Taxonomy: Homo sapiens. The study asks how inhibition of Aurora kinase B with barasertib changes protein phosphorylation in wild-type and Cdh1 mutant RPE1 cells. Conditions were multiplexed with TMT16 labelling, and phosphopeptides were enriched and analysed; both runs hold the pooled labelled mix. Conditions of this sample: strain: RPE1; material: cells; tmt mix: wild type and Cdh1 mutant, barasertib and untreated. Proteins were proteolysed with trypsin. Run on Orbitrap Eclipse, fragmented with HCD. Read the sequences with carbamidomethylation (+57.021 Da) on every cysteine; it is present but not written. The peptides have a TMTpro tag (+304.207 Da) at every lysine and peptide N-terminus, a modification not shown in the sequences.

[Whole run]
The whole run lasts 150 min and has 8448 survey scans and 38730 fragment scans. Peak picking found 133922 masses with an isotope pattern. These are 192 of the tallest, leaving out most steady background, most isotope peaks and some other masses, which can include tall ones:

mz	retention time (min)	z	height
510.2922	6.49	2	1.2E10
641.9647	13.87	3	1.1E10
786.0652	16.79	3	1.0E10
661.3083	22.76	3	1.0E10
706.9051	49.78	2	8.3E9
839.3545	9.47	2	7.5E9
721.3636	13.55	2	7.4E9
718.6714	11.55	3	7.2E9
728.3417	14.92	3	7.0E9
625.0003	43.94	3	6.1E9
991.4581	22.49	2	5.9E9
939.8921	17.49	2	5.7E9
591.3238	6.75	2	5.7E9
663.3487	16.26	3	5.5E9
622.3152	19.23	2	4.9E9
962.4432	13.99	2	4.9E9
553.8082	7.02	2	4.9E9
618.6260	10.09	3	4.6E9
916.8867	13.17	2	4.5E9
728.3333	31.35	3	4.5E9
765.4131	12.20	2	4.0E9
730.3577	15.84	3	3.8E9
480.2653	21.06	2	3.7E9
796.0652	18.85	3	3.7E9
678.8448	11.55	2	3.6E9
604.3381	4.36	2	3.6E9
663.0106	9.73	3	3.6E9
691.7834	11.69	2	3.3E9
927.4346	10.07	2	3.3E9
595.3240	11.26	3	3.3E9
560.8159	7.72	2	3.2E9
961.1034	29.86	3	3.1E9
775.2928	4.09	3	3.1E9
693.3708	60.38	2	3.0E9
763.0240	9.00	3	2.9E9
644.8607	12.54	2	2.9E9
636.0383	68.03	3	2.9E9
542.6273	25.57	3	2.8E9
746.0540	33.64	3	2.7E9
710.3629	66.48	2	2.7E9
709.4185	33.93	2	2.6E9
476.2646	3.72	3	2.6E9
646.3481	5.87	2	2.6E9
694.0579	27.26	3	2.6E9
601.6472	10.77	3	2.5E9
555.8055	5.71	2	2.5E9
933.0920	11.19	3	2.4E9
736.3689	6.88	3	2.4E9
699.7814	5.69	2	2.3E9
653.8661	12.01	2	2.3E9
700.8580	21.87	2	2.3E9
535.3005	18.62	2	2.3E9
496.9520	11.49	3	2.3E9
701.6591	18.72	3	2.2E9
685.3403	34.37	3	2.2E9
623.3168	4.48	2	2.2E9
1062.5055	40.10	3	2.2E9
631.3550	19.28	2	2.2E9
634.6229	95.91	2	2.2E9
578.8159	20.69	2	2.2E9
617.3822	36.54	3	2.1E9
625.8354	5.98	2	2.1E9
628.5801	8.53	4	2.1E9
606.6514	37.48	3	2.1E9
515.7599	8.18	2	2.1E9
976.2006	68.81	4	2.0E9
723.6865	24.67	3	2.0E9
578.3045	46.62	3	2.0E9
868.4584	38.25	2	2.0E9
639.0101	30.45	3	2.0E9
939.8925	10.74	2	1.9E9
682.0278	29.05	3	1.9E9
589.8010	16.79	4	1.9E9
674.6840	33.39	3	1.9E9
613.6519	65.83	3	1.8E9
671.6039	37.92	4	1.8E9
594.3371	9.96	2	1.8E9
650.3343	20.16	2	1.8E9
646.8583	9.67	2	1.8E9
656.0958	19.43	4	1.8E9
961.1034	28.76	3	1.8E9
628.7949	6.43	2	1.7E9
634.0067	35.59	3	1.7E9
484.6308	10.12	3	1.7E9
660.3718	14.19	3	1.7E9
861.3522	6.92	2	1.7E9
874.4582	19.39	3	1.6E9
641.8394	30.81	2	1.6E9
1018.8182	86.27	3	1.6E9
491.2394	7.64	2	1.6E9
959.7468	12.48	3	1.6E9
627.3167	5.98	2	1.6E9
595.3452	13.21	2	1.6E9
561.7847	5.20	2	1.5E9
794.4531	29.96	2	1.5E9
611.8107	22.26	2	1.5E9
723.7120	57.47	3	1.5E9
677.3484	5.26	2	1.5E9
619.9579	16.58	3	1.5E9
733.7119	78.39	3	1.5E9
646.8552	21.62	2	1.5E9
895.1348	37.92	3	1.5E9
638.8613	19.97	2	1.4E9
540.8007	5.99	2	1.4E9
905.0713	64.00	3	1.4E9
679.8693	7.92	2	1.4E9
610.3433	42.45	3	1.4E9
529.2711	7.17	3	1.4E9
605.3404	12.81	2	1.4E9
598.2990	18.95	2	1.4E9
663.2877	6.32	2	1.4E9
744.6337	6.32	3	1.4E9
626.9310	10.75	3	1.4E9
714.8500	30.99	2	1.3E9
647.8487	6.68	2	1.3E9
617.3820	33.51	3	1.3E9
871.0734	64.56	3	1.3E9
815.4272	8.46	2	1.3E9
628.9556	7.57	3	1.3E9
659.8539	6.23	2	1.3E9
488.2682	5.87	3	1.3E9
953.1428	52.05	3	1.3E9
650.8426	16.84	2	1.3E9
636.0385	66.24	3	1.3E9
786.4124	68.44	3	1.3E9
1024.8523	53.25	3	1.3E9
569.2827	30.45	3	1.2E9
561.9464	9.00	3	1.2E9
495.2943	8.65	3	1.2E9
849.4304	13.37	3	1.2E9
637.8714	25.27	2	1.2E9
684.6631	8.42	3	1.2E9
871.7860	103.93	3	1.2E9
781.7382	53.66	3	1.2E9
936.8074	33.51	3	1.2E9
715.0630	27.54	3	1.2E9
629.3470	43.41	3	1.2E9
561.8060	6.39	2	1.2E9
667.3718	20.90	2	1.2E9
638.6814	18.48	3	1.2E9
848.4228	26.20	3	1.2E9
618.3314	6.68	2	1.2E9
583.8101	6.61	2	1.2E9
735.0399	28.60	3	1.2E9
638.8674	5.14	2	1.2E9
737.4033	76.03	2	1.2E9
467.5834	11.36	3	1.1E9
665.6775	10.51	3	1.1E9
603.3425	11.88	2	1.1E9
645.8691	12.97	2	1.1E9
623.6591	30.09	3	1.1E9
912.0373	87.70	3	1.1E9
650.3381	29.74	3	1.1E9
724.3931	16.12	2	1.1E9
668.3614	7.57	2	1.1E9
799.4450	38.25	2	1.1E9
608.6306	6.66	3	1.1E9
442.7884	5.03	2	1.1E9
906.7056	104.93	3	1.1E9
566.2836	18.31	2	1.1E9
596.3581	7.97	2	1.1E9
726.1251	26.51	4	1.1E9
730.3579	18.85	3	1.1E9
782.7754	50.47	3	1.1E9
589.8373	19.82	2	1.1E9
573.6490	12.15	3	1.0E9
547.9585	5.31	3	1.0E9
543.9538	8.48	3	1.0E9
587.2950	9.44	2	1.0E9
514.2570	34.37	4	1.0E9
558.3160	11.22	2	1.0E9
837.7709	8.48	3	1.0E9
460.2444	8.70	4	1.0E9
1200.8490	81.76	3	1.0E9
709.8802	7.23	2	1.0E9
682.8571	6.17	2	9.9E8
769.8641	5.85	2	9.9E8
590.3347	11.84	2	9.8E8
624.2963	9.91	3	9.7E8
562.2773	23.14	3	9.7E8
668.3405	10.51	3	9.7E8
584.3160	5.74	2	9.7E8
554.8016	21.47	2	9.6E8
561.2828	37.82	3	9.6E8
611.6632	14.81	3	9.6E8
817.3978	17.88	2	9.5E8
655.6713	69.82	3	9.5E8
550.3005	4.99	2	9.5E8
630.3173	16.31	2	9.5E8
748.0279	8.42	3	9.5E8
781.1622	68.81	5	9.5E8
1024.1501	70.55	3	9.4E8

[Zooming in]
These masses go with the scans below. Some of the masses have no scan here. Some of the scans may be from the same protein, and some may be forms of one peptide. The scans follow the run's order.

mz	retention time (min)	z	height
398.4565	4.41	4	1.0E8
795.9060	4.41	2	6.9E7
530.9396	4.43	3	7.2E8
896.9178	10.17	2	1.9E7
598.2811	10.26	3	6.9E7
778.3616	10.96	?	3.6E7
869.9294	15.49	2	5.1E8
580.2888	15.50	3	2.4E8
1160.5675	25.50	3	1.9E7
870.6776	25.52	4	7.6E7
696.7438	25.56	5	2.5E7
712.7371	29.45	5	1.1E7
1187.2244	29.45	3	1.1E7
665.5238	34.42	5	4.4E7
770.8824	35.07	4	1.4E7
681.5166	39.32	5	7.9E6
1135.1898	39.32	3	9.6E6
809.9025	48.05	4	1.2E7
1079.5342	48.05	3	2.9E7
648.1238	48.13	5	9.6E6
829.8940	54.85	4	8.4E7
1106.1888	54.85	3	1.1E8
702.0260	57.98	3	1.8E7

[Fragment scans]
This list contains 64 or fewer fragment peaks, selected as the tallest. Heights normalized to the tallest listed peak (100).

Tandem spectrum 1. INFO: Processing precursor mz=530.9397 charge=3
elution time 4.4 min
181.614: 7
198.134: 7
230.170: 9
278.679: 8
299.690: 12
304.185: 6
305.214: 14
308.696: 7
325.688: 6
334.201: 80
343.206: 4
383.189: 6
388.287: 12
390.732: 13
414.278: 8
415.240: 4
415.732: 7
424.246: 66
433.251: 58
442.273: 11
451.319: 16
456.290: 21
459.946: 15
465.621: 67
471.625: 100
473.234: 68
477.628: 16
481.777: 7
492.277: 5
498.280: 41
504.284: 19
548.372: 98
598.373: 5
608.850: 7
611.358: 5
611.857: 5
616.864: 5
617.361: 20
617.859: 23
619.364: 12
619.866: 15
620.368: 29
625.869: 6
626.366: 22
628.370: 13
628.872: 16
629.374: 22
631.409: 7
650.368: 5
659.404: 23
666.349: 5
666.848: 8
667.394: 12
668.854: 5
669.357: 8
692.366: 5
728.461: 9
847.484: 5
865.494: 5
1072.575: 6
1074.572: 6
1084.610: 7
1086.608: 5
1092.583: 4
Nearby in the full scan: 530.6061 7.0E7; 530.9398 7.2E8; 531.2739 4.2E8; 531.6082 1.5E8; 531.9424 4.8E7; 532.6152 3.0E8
Possible sequences:
1) HRS[Phospho]PT[Phospho]PK (prob. 99%)
From: Serine/arginine repetitive matrix protein 2 (SRRM2, Q9UQ35)
Fragment matches:
mz,ion
299.690,b2(2+)
305.214,cleaved tag
334.201,b3-98(2+)
383.189,b3(2+)
414.278,a1
442.273,b1
451.319,y1
473.234,b5-98(2+)
498.280,precursor-98(3+)
548.372,y2
598.373,b2
631.409,y3-98
667.394,b3-98
728.461,y4-98

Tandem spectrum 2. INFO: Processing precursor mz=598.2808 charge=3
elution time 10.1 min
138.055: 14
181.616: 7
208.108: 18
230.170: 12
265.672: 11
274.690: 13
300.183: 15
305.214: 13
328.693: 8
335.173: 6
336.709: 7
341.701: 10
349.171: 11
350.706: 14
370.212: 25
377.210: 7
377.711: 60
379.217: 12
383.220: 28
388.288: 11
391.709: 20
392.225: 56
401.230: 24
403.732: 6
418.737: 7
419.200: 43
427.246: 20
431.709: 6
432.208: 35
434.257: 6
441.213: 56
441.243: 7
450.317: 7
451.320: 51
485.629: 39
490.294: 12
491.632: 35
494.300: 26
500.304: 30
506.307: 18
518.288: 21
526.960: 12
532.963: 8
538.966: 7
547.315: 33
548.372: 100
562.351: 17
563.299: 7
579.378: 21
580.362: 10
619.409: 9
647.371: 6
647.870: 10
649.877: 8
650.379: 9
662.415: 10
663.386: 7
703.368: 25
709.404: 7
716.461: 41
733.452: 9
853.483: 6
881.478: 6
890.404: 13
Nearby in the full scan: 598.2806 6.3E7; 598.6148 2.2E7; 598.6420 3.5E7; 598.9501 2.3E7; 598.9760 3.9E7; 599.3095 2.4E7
Possible sequences:
1) S[Phospho]RS[Phospho]TT[Phospho]PAPK (prob. 70%)
2) S[Phospho]RS[Phospho]T[Phospho]TPAPK (prob. 20%)
3) S[Phospho]RST[Phospho]T[Phospho]PAPK (prob. 10%)
The peaks do not settle the modification site.
From: Serine/arginine repetitive matrix protein 2 (SRRM2, Q9UQ35)
Fragment matches for the first candidate:
mz,ion
265.672,b2-98(2+)
274.690,y2(2+)
305.214,cleaved tag
349.171,b3-98(2+)
441.213,y8(3+)
451.320,y1
548.372,y2
619.409,y3
716.461,y4

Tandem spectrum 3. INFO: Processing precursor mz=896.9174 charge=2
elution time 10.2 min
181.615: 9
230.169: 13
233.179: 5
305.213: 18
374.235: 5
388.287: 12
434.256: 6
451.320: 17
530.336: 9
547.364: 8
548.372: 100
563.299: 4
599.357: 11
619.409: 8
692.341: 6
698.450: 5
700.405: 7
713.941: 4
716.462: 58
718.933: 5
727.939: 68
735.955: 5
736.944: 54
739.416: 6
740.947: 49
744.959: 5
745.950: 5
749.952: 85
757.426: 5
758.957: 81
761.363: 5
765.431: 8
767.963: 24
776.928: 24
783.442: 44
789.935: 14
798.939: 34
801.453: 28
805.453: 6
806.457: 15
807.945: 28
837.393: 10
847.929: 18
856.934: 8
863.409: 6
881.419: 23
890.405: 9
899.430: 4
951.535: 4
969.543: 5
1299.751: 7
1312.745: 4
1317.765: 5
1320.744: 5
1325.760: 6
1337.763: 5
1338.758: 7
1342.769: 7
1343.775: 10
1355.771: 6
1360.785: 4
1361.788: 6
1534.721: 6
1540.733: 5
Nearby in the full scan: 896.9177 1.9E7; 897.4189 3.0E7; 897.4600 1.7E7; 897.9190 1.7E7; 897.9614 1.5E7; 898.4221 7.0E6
Possible sequences:
1) S[Phospho]RS[Phospho]TT[Phospho]PAPK (prob. 50%)
2) S[Phospho]RST[Phospho]T[Phospho]PAPK (prob. 30%)
3) S[Phospho]RS[Phospho]T[Phospho]TPAPK (prob. 10%)
4) SRS[Phospho]T[Phospho]T[Phospho]PAPK (prob. 5%)
The peaks do not settle the modification site.
From: Serine/arginine repetitive matrix protein 2 (SRRM2, Q9UQ35)
Fragment matches for the first candidate:
mz,ion
305.213,cleaved tag
451.320,y1
530.336,b2-98
548.372,y2
619.409,y3
698.450,y4-18
716.462,y4
847.929,precursor-98(2+)

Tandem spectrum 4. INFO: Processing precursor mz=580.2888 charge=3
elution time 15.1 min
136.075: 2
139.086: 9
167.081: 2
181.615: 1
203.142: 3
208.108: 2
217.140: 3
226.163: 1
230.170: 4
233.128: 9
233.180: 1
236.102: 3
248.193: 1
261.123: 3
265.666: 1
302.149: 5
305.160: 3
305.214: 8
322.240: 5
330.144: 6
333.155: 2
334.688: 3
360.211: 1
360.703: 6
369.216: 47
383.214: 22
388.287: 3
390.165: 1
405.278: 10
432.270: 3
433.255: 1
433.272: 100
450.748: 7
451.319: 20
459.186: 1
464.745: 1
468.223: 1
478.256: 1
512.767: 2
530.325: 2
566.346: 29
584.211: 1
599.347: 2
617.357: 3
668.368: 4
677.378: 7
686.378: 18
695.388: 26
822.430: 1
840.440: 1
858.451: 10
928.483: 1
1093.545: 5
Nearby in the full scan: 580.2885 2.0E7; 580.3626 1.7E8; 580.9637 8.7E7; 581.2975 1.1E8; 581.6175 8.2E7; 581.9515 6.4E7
Possible sequences:
1) QPSS[Phospho]PYEDK (prob. 99%)
From: Serine/arginine repetitive matrix protein 2 (SRRM2, Q9UQ35)
Fragment matches:
mz,ion
136.075,Y immonium
226.163,y1(2+)
233.128,internal PY-28
261.123,internal PY
305.214,cleaved tag
390.165,internal PYE
405.278,a1
433.272,b1
451.319,y1
478.256,y5(2+)
512.767,y6-98(2+)
530.325,b2
566.346,y2
599.347,b3-18
617.357,b3
677.378,y3-18
686.378,b4-98
695.388,y3
840.440,y4-18
858.451,y4

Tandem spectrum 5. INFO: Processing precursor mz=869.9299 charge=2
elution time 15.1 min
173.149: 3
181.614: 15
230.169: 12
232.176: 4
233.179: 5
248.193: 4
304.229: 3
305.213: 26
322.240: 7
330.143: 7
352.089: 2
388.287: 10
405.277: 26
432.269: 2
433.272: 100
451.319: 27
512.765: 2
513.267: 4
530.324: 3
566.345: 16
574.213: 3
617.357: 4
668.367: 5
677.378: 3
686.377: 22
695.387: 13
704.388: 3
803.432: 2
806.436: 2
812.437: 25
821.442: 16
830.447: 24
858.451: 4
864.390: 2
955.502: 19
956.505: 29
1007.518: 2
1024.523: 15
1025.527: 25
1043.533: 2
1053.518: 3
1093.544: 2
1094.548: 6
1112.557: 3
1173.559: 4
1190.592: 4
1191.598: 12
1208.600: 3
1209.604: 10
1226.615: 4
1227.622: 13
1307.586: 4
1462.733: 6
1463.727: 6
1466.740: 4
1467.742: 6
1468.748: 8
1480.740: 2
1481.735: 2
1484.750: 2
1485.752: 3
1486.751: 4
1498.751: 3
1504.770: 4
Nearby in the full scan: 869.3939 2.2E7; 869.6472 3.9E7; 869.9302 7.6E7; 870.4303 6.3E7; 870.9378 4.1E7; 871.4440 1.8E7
The same neutral mass as scan 4, at another charge and at about the same time. The peaks in common include that scan's b1, b2, b3, y1, y2, y3 and y4.
Possible sequences:
1) QPSS[Phospho]PYEDK (prob. 99%)
From: Serine/arginine repetitive matrix protein 2 (SRRM2, Q9UQ35)
Fragment matches:
mz,ion
305.213,cleaved tag
352.089,internal PSS[Phospho]
405.277,a1
433.272,b1
451.319,y1
512.765,y6-98(2+)
530.324,b2
566.345,y2
617.357,b3
677.378,y3-18
686.377,b4-98
695.387,y3
858.451,y4
955.502,y5
1024.523,y6-98
1208.600,y8-98

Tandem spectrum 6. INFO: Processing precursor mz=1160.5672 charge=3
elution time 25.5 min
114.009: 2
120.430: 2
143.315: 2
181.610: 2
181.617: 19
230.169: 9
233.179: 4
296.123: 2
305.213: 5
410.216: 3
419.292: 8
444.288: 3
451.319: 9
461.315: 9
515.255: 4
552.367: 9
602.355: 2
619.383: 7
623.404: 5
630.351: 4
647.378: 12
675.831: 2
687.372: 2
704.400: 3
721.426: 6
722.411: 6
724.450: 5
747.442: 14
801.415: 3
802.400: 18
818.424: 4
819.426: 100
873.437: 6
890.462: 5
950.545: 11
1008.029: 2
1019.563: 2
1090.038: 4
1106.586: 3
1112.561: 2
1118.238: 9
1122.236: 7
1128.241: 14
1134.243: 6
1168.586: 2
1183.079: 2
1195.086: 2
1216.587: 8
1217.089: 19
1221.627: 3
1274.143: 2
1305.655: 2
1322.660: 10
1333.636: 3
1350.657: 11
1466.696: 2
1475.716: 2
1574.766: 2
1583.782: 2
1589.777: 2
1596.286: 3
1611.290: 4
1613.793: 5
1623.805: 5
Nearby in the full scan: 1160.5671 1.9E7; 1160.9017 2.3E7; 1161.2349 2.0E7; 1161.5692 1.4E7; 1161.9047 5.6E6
Possible sequences:
1) RGEGDAPFSEPGTTSTQRPSS[Phospho]PETATK (prob. 90%)
2) RGEGDAPFSEPGTTSTQRPS[Phospho]SPETATK (prob. 10%)
The peaks do not settle the modification site.
From: Serine/arginine repetitive matrix protein 2 (SRRM2, Q9UQ35)
Fragment matches for the first candidate:
mz,ion
305.213,cleaved tag
410.216,b5(2+)
451.319,y1
461.315,b1
552.367,y2
619.383,a3
623.404,y3
630.351,b3-17
647.378,b3
675.831,b10(2+)
687.372,b4-17
704.400,b4
724.450,y4
801.415,b5-18
802.400,b5-17
819.426,b5
873.437,b6-17
890.462,b6
950.545,y6
1019.563,y7-98
1090.038,b18(2+)
1216.587,b21-98(2+)
1217.089,b21-98(2+) 13C
1221.627,b9
1322.660,a10
1333.636,b10-17
1350.657,b10

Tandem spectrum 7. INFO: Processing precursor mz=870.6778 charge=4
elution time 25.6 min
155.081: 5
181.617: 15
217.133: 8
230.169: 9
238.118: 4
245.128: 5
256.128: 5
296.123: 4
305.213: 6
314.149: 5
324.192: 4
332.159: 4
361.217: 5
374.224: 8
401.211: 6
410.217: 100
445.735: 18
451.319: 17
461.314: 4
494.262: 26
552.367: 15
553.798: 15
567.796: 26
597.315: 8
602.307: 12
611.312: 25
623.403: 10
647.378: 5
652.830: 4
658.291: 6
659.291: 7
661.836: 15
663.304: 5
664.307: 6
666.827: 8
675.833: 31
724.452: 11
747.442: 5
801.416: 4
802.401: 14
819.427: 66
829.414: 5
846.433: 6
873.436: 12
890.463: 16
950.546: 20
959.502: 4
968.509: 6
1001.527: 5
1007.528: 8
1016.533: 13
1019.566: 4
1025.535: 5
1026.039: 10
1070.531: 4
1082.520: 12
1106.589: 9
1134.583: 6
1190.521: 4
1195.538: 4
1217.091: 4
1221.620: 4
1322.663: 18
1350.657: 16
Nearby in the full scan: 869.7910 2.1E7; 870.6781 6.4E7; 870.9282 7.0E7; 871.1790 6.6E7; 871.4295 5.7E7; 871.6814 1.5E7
The same neutral mass as scan 6, in a different charge state and at about the same time. The peaks in common include scan 6's b9, b10, b10(2+), y1, y2, y3, y4 and y6.
Possible sequences:
1) RGEGDAPFSEPGTTSTQRPSS[Phospho]PETATK (prob. 70%)
2) RGEGDAPFSEPGTTSTQRPS[Phospho]SPETATK (prob. 10%)
3) RGEGDAPFSEPGTTS[Phospho]TQRPSSPETATK (prob. 5%)
4) anything else (prob. 15%)
The peaks do not settle the modification site.
From: Serine/arginine repetitive matrix protein 2 (SRRM2, Q9UQ35)
Fragment matches for the first candidate:
mz,ion
155.081,internal PG
217.133,internal PF-28
238.118,internal PGT-18
245.128,internal PF
256.128,internal PGT
305.213,cleaved tag
314.149,internal PFS-18
324.192,b3(2+)
332.159,internal PFS
401.211,b5-18(2+)
410.217,b5(2+)
445.735,b6(2+)
451.319,y1
461.314,b1
494.262,b7(2+)
552.367,y2
553.798,y8-98(2+)
567.796,b8(2+)
602.307,b9-18(2+)
611.312,b9(2+)
623.403,y3
647.378,b3
666.827,b10-18(2+)
675.833,b10(2+)
724.452,y4
801.416,b5-18
802.401,b5-17
819.427,b5
873.436,b6-17
890.463,b6
950.546,y6
1016.533,y17-98(2+)
1019.566,y7-98
1106.589,y8-98
1134.583,b8
1221.620,b9
1322.663,a10
1350.657,b10

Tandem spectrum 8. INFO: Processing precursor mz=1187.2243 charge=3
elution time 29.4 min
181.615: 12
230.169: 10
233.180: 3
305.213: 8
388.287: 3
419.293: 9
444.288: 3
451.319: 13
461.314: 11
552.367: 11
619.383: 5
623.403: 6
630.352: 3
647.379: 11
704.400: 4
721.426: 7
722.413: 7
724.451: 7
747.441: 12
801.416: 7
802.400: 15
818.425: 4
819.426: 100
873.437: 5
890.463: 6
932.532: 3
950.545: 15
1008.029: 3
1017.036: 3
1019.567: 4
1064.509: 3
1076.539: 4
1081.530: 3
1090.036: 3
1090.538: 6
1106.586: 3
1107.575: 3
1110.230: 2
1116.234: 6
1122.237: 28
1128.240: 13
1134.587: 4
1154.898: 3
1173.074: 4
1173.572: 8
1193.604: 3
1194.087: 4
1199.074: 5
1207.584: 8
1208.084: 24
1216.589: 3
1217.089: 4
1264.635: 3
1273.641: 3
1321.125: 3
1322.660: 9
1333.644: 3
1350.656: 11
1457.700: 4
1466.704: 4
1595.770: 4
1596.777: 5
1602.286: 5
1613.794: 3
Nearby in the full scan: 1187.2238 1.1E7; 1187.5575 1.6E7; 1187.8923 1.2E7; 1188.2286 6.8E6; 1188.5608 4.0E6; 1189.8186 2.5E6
Relative to scan 6, this peptide measures about 79.97 Da heavier. The peaks in common include scan 6's b6, b10, b18(2+), y1, y2, y3, y4 and y6.
Possible sequences:
1) RGEGDAPFSEPGTTSTQRPS[Phospho]S[Phospho]PETATK (prob. 55%)
2) RGEGDAPFSEPGTTS[Phospho]TQRPSS[Phospho]PETATK (prob. 15%)
3) RGEGDAPFSEPGT[Phospho]TSTQRPSS[Phospho]PETATK (prob. 10%)
4) RGEGDAPFSEPGTT[Phospho]STQRPSS[Phospho]PETATK (prob. 10%)
The peaks do not settle the modification site.
From: Serine/arginine repetitive matrix protein 2 (SRRM2, Q9UQ35)
Fragment matches for the first candidate:
mz,ion
305.213,cleaved tag
451.319,y1
461.314,b1
552.367,y2
619.383,a3
623.403,y3
630.352,b3-17
647.379,b3
704.400,b4
724.451,y4
801.416,b5-18
802.400,b5-17
819.426,b5
873.437,b6-17
890.463,b6
932.532,y6-18
950.545,y6
1019.567,y7-98
1081.530,b18-17(2+)
1090.036,b18(2+)
1090.538,b18(2+) 13C
1106.586,a8
1134.587,b8
1173.074,b20-98(2+)
1173.572,b20-98(2+) 13C
1322.660,a10
1333.644,b10-17
1350.656,b10

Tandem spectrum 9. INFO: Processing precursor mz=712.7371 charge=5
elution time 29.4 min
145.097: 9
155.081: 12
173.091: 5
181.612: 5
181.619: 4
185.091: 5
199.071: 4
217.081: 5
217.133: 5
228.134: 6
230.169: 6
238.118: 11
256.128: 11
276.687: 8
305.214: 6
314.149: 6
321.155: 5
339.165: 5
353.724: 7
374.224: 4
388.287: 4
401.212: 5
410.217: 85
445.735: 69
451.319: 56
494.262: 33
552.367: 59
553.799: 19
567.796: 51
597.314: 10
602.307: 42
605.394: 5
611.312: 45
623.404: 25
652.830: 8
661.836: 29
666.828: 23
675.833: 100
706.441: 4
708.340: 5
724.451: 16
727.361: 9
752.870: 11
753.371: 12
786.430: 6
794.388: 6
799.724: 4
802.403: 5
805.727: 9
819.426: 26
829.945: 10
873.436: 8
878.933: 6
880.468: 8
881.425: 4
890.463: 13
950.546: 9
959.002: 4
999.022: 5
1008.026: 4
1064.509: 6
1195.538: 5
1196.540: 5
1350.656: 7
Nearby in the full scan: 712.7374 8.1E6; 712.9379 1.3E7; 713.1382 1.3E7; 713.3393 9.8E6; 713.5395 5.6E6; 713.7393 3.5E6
Possible sequences:
1) RGEGDAPFSEPGT[Phospho]TSTQRPSS[Phospho]PETATK (prob. 30%)
2) RGEGDAPFSEPGT[Phospho]TS[Phospho]TQRPSSPETATK (prob. 10%)
3) RGEGDAPFSEPGTTS[Phospho]TQRPSS[Phospho]PETATK (prob. 10%)
4) RGEGDAPFSEPGTTSTQRPS[Phospho]S[Phospho]PETATK (prob. 10%)
5) anything else (prob. 40%)
The peaks do not settle the modification site.
From: Serine/arginine repetitive matrix protein 2 (SRRM2, Q9UQ35), if the peptide is right
Fragment matches for the first candidate:
mz,ion
145.097,internal TA-28
155.081,internal PG
173.091,internal TA
185.091,internal PS
199.071,internal SE-18
217.081,internal SE
276.687,y2(2+)
305.214,cleaved tag
353.724,y4-18(2+)
401.212,b5-18(2+)
410.217,b5(2+)
445.735,b6(2+)
451.319,y1
494.262,b7(2+)
552.367,y2
553.799,y8-98(2+)
567.796,b8(2+)
602.307,b9-18(2+)
605.394,y3-18
611.312,b9(2+)
623.404,y3
666.828,b10-18(2+)
675.833,b10(2+)
706.441,y4-18
724.451,y4
752.870,b12(2+)
753.371,b12(2+) 13C
794.388,b13-98(2+)
802.403,b5-17
819.426,b5
873.436,b6-17
890.463,b6
950.546,y6
1350.656,b10

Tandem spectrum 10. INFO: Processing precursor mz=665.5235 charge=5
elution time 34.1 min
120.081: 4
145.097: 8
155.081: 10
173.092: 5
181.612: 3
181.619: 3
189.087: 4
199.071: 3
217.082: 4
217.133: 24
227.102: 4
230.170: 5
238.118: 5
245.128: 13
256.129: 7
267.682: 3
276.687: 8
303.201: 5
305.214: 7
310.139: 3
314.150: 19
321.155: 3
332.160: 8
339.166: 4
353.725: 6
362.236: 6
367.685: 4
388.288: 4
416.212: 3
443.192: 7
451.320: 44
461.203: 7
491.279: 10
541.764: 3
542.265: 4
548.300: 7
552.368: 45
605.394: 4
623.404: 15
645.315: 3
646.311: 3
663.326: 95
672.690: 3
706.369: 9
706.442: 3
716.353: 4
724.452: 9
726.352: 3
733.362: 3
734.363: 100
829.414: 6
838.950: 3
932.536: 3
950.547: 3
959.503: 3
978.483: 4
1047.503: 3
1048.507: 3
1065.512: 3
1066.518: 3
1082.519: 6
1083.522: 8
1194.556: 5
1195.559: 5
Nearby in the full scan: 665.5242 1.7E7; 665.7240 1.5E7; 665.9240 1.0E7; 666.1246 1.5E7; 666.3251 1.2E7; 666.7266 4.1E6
Relative to scan 6, this peptide measures about 156.10 Da lighter. The peaks in common include that scan's y1, y2, y3, y4 and y6. Moved by the same mass: that scan's b3 to 491.279 (b2 here), b4 to 548.300 (b3 here), b5 to 663.326 (b4 here), b6 to 734.363 (b5 here), b9 to 1065.512 (b8 here).
Possible sequences:
1) GEGDAPFSEPGTTSTQRPSS[Phospho]PETATK (prob. 55%)
2) GEGDAPFSEPGTTS[Phospho]TQRPSSPETATK (prob. 10%)
3) GEGDAPFSEPGTTSTQRPS[Phospho]SPETATK (prob. 10%)
4) GEGDAPFSEPGT[Phospho]TSTQRPSSPETATK (prob. 5%)
5) anything else (prob. 20%)
The peaks do not settle the modification site.
From: Serine/arginine repetitive matrix protein 2 (SRRM2, Q9UQ35)
Fragment matches for the first candidate:
mz,ion
120.081,F immonium
145.097,internal TA-28
155.081,internal PG
173.092,internal TA
189.087,internal TS
199.071,internal SE-18
217.082,internal SE
217.133,internal PF-28
227.102,internal EP
238.118,internal PGT-18
245.128,internal PF
256.129,internal PGT
267.682,y2-18(2+)
276.687,y2(2+)
303.201,y3-18(2+)
305.214,cleaved tag
314.150,internal PFS-18
332.160,internal PFS
353.725,y4-18(2+)
362.236,b1
451.320,y1
461.203,internal PFSE
491.279,b2
548.300,b3
552.368,y2
605.394,y3-18
623.404,y3
645.315,b4-18
663.326,b4
706.369,a5
706.442,y4-18
716.353,b5-18
724.452,y4
734.363,b5
932.536,y6-18
950.547,y6
978.483,b7
1047.503,b8-18
1048.507,b8-18 13C
1065.512,b8
1066.518,b8 13C
1194.556,b9
1195.559,b9 13C

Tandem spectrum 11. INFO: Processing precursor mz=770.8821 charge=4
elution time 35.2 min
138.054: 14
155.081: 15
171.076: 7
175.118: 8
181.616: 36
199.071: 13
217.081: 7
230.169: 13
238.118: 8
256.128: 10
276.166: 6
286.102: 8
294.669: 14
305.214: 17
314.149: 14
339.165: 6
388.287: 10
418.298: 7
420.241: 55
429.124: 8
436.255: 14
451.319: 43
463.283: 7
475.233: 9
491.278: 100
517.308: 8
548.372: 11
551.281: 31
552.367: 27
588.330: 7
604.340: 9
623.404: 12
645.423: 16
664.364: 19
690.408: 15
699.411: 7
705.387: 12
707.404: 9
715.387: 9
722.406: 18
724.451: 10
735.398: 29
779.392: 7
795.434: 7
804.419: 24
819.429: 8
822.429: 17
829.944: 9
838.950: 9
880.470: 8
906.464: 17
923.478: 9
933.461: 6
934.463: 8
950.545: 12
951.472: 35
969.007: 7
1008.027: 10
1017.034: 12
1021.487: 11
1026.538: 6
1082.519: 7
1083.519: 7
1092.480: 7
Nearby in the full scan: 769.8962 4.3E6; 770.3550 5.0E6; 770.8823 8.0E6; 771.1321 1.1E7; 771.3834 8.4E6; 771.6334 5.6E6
Possible sequences:
1) DAPFSEPGTTSTQRPSS[Phospho]PETATK (prob. 45%)
2) DAPFSEPGTTS[Phospho]TQRPSSPETATK (prob. 15%)
3) DAPFSEPGTTSTQRPS[Phospho]SPETATK (prob. 10%)
4) DAPFSEPGTT[Phospho]STQRPSSPETATK (prob. 10%)
5) anything else (prob. 20%)
The peaks do not settle the modification site.
From: Serine/arginine repetitive matrix protein 2 (SRRM2, Q9UQ35), if the peptide is right
Fragment matches for the first candidate:
mz,ion
155.081,internal PG
199.071,internal SE-18
217.081,internal SE
238.118,internal PGT-18
256.128,internal PGT
305.214,cleaved tag
420.241,b1
451.319,y1
463.283,a2
491.278,b2
552.367,y2
588.330,b3
623.404,y3
707.404,a4
724.451,y4
735.398,b4
804.419,b5-18
822.429,b5
923.478,a6
933.461,b6-18
950.545,y6
951.472,b6

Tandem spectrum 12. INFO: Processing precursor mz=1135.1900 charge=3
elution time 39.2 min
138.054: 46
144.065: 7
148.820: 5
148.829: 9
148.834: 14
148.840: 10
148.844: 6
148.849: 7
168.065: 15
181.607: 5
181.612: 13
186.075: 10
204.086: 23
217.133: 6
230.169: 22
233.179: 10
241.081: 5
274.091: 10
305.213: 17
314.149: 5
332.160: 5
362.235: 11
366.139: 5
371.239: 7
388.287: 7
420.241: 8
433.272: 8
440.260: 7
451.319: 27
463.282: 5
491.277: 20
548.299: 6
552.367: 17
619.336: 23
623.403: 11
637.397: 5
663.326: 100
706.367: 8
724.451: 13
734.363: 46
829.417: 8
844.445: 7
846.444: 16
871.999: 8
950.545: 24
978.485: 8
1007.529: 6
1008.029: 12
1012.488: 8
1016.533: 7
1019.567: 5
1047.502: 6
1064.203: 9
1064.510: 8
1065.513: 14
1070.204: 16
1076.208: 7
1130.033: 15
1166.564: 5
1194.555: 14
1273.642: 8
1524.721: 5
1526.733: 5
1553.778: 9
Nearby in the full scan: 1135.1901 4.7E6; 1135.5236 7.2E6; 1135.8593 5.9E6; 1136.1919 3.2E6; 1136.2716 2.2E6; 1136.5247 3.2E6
Possible sequences:
1) GEGDAPFSEPGTTSTQRPS[Phospho]S[Phospho]PETATK (prob. 45%)
2) GEGDAPFSEPGTTS[Phospho]TQRPSS[Phospho]PETATK (prob. 15%)
3) GEGDAPFSEPGTTST[Phospho]QRPSS[Phospho]PETATK (prob. 10%)
4) GEGDAPFSEPGTT[Phospho]STQRPSS[Phospho]PETATK (prob. 10%)
5) anything else (prob. 20%)
The peaks do not settle the modification site.
From: Serine/arginine repetitive matrix protein 2 (SRRM2, Q9UQ35), if the peptide is right
Fragment matches for the first candidate:
mz,ion
305.213,cleaved tag
314.149,internal PFS-18
332.160,internal PFS
362.235,b1
451.319,y1
463.282,a2
491.277,b2
548.299,b3
552.367,y2
623.403,y3
663.326,b4
706.367,a5
724.451,y4
734.363,b5
950.545,y6
978.485,b7
1019.567,y7-98
1047.502,b8-18
1065.513,b8
1166.564,a9
1194.555,b9

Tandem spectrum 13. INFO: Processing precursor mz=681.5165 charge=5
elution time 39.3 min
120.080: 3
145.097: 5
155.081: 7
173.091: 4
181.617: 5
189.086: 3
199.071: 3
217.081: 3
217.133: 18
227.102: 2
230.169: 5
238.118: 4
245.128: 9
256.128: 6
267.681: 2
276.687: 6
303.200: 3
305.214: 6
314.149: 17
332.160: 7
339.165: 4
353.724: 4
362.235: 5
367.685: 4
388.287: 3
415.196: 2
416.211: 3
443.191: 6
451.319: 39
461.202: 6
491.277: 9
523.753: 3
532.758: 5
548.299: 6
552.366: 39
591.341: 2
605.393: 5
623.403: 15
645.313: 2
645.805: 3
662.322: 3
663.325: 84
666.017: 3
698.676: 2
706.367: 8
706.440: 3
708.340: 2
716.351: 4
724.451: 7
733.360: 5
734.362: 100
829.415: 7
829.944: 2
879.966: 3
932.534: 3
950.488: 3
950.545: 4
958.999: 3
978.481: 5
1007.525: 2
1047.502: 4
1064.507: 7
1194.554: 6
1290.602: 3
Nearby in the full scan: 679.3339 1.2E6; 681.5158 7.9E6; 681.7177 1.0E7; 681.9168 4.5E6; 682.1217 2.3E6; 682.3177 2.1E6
Possible sequences:
1) GEGDAPFSEPGTTSTQRPS[Phospho]S[Phospho]PETATK (prob. 20%)
2) GEGDAPFSEPGTTS[Phospho]TQRPSS[Phospho]PETATK (prob. 15%)
3) GEGDAPFSEPGT[Phospho]TSTQRPSS[Phospho]PETATK (prob. 10%)
4) GEGDAPFSEPGTT[Phospho]STQRPSS[Phospho]PETATK (prob. 10%)
5) anything else (prob. 45%)
The peaks do not settle the modification site.
From: Serine/arginine repetitive matrix protein 2 (SRRM2, Q9UQ35), if the peptide is right
Fragment matches for the first candidate:
mz,ion
120.080,F immonium
145.097,internal TA-28
155.081,internal PG
173.091,internal TA
189.086,internal TS
199.071,internal SE-18
217.081,internal SE
217.133,internal PF-28
227.102,internal EP
238.118,internal PGT-18
245.128,internal PF
256.128,internal PGT
267.681,y2-18(2+)
276.687,y2(2+)
303.200,y3-18(2+)
305.214,cleaved tag
314.149,internal PFS-18
332.160,internal PFS
353.724,y4-18(2+)
362.235,b1
451.319,y1
461.202,internal PFSE
491.277,b2
548.299,b3
552.366,y2
605.393,y3-18
623.403,y3
645.313,b4-18
663.325,b4
706.367,a5
706.440,y4-18
716.351,b5-18
724.451,y4
734.362,b5
932.534,y6-18
950.488,a7
950.545,y6
978.481,b7
1047.502,b8-18
1194.554,b9

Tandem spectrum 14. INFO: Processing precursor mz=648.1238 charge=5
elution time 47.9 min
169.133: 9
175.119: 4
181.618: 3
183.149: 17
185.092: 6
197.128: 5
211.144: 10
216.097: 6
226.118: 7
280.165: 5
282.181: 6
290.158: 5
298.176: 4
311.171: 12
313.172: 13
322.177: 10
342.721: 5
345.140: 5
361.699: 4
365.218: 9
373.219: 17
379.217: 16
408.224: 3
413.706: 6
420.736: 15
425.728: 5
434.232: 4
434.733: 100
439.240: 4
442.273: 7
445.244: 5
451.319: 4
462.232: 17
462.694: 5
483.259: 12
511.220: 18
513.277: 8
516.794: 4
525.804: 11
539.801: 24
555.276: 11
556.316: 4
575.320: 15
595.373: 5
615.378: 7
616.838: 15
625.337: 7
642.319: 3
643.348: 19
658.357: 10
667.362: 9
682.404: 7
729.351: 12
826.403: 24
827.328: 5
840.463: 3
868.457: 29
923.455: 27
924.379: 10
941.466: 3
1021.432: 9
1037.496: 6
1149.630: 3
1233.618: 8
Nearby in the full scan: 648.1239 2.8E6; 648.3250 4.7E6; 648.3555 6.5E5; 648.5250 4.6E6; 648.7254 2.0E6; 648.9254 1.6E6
Possible sequences:
1) HGGSPQPLATTPLSQEPVNPPSEAS[Phospho]PTR (prob. 98%)
From: Serine/arginine repetitive matrix protein 2 (SRRM2, Q9UQ35)
Fragment matches:
mz,ion
169.133,internal PV-28
175.119,y1
183.149,internal PL-28
185.092,internal SP
197.128,internal PV
211.144,internal PL
216.097,internal SQ
226.118,internal PQ
280.165,internal PLS-18
282.181,internal PLA
298.176,internal PLS
311.171,internal PVN
313.172,b4-18(2+)
322.177,b4(2+)
345.140,internal SQE
361.699,b5-18(2+)
373.219,y3
408.224,internal PVNP
413.706,y8-98(2+)
425.728,b6-18(2+)
434.733,b6(2+)
442.273,b1
462.232,y9-98(2+)
462.694,y8(2+)
483.259,b7(2+)
511.220,y9(2+)
513.277,y5-98
539.801,b8(2+)
555.276,internal PLSQE
556.316,b3
575.320,b9(2+)
616.838,b10-18(2+)
625.337,b4-18
642.319,y6-98
643.348,b4
667.362,b11-18(2+)
729.351,y7-98
826.403,y8-98
827.328,y7
840.463,a6
868.457,b6
923.455,y9-98
924.379,y8
1021.432,y9
1037.496,y10-98
1149.630,b9
1233.618,y12-98

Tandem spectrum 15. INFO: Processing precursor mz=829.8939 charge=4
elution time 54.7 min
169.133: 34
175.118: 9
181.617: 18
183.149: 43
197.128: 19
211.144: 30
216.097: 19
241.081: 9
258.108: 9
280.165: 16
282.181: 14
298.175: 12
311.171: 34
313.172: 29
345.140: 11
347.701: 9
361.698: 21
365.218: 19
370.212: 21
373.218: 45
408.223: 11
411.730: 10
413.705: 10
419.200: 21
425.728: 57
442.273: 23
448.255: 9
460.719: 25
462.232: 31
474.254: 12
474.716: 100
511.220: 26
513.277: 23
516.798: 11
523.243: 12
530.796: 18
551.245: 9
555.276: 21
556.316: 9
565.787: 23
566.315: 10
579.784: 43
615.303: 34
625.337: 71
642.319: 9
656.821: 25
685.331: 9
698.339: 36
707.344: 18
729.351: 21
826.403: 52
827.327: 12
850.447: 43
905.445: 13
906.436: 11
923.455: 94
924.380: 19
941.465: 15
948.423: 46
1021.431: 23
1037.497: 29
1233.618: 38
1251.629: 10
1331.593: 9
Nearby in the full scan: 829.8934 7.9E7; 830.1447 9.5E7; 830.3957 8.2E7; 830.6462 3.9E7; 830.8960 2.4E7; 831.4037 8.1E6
Against scan 14, the neutral mass is about 79.96 Da heavier. The peaks in common include scan 14's b1, b3, y1, y3, y7, y8, y9 and y9(2+). Shifted by that mass, divided by the ion's charge: scan 14's b6 to 948.423, b6(2+) to 474.716, b7(2+) to 523.243, b8(2+) to 579.784, b9(2+) to 615.303.
Possible sequences:
1) HGGS[Phospho]PQPLATTPLSQEPVNPPSEAS[Phospho]PTR (prob. 98%)
From: Serine/arginine repetitive matrix protein 2 (SRRM2, Q9UQ35)
Fragment matches:
mz,ion
169.133,internal PV-28
175.118,y1
183.149,internal PL-28
197.128,internal PV
211.144,internal PL
216.097,internal SQ
258.108,internal QE
280.165,internal PLS-18
282.181,internal PLA
298.175,internal PLS
311.171,internal PVN
313.172,b4-98(2+)
345.140,internal SQE
361.698,b5-98(2+)
373.218,y3
408.223,internal PVNP
413.705,y8-98(2+)
425.728,b6-98(2+)
442.273,b1
462.232,y9-98(2+)
474.254,b7-98(2+)
474.716,b6(2+)
511.220,y9(2+)
513.277,y5-98
523.243,b7(2+)
530.796,b8-98(2+)
555.276,internal PLSQE
556.316,b3
566.315,b9-98(2+)
579.784,b8(2+)
615.303,b9(2+)
625.337,b4-98
642.319,y6-98
656.821,b10-18(2+)
707.344,b11-18(2+)
729.351,y7-98
826.403,y8-98
827.327,y7
850.447,b6-98
923.455,y9-98
924.380,y8
948.423,b6
1021.431,y9
1037.497,y10-98
1233.618,y12-98
1331.593,y12

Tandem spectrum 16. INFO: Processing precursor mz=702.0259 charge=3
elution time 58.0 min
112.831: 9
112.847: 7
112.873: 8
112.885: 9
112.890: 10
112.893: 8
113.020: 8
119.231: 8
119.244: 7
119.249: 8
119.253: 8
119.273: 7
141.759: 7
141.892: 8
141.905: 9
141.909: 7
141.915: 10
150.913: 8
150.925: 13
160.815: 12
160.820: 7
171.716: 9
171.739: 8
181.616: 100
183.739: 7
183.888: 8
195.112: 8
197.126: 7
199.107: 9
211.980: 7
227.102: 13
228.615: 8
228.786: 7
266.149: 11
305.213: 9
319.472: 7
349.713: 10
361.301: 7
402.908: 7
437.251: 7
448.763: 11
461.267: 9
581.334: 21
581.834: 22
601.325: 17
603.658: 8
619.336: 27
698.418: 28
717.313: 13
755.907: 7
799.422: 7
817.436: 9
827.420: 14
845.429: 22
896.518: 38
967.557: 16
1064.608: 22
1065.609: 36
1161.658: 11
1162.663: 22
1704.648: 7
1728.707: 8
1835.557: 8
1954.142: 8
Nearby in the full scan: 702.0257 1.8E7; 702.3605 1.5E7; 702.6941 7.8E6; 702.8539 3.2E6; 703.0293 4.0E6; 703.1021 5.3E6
Possible sequences:
1) SS[Phospho]TGPEPPAPTPLLAER (prob. 55%)
2) S[Phospho]STGPEPPAPTPLLAER (prob. 20%)
3) SST[Phospho]GPEPPAPTPLLAER (prob. 15%)
The peaks do not settle the modification site.
From: Serine/arginine repetitive matrix protein 2 (SRRM2, Q9UQ35)
Fragment matches for the first candidate:
mz,ion
266.149,internal PPA
305.213,cleaved tag
349.713,y6(2+)
448.763,y8(2+)
461.267,b2-98
581.334,y11(2+)
581.834,y11(2+) 13C
619.336,b4-98
698.418,y6
717.313,b4
845.429,b6-98
896.518,y8
967.557,y9
1064.608,y10
1161.658,y11

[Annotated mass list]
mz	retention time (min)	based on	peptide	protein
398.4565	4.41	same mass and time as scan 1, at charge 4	HRS[Phospho]PT[Phospho]PK	SRRM2
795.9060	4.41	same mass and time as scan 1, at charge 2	HRS[Phospho]PT[Phospho]PK	SRRM2
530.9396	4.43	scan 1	HRS[Phospho]PT[Phospho]PK	SRRM2
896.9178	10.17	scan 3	S[Phospho]RS[Phospho]TT[Phospho]PAPK (site uncertain)	SRRM2
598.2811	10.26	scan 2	S[Phospho]RS[Phospho]TT[Phospho]PAPK (site uncertain)	SRRM2
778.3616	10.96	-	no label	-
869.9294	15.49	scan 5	QPSS[Phospho]PYEDK	SRRM2
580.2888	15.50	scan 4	QPSS[Phospho]PYEDK	SRRM2
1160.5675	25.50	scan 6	RGEGDAPFSEPGTTSTQRPSS[Phospho]PETATK (site uncertain)	SRRM2
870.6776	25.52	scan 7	RGEGDAPFSEPGTTSTQRPSS[Phospho]PETATK (site uncertain)	SRRM2
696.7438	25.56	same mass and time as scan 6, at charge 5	RGEGDAPFSEPGTTSTQRPSS[Phospho]PETATK (site uncertain)	SRRM2
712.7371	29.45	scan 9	RGEGDAPFSEPGT[Phospho]TSTQRPSS[Phospho]PETATK (only a guess)	SRRM2, if the peptide is right
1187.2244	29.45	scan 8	RGEGDAPFSEPGTTSTQRPS[Phospho]S[Phospho]PETATK (site uncertain)	SRRM2
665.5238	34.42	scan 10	GEGDAPFSEPGTTSTQRPSS[Phospho]PETATK (site uncertain)	SRRM2
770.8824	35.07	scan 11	DAPFSEPGTTSTQRPSS[Phospho]PETATK (only a guess)	SRRM2, if the peptide is right
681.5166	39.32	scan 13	GEGDAPFSEPGTTSTQRPS[Phospho]S[Phospho]PETATK (only a guess)	SRRM2, if the peptide is right
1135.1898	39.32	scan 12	GEGDAPFSEPGTTSTQRPS[Phospho]S[Phospho]PETATK (only a guess)	SRRM2, if the peptide is right
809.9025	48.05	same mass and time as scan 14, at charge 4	HGGSPQPLATTPLSQEPVNPPSEAS[Phospho]PTR	SRRM2
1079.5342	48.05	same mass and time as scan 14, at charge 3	HGGSPQPLATTPLSQEPVNPPSEAS[Phospho]PTR	SRRM2
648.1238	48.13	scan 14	HGGSPQPLATTPLSQEPVNPPSEAS[Phospho]PTR	SRRM2
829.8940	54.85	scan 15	HGGS[Phospho]PQPLATTPLSQEPVNPPSEAS[Phospho]PTR	SRRM2
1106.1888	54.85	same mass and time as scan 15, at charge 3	HGGS[Phospho]PQPLATTPLSQEPVNPPSEAS[Phospho]PTR	SRRM2
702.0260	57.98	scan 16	SS[Phospho]TGPEPPAPTPLLAER (site uncertain)	SRRM2

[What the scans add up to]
- Scans 1, 2, 3, 4, 5, 6, 7, 8, 10, 14, 15 and 16: 7 peptides of Serine/arginine repetitive matrix protein 2 (SRRM2, Q9UQ35). These scans cover residues 229-235, 248-256, 303-338 and 357-401 of its 2752 residues. Scans 9, 11, 12 and 13 may belong here too.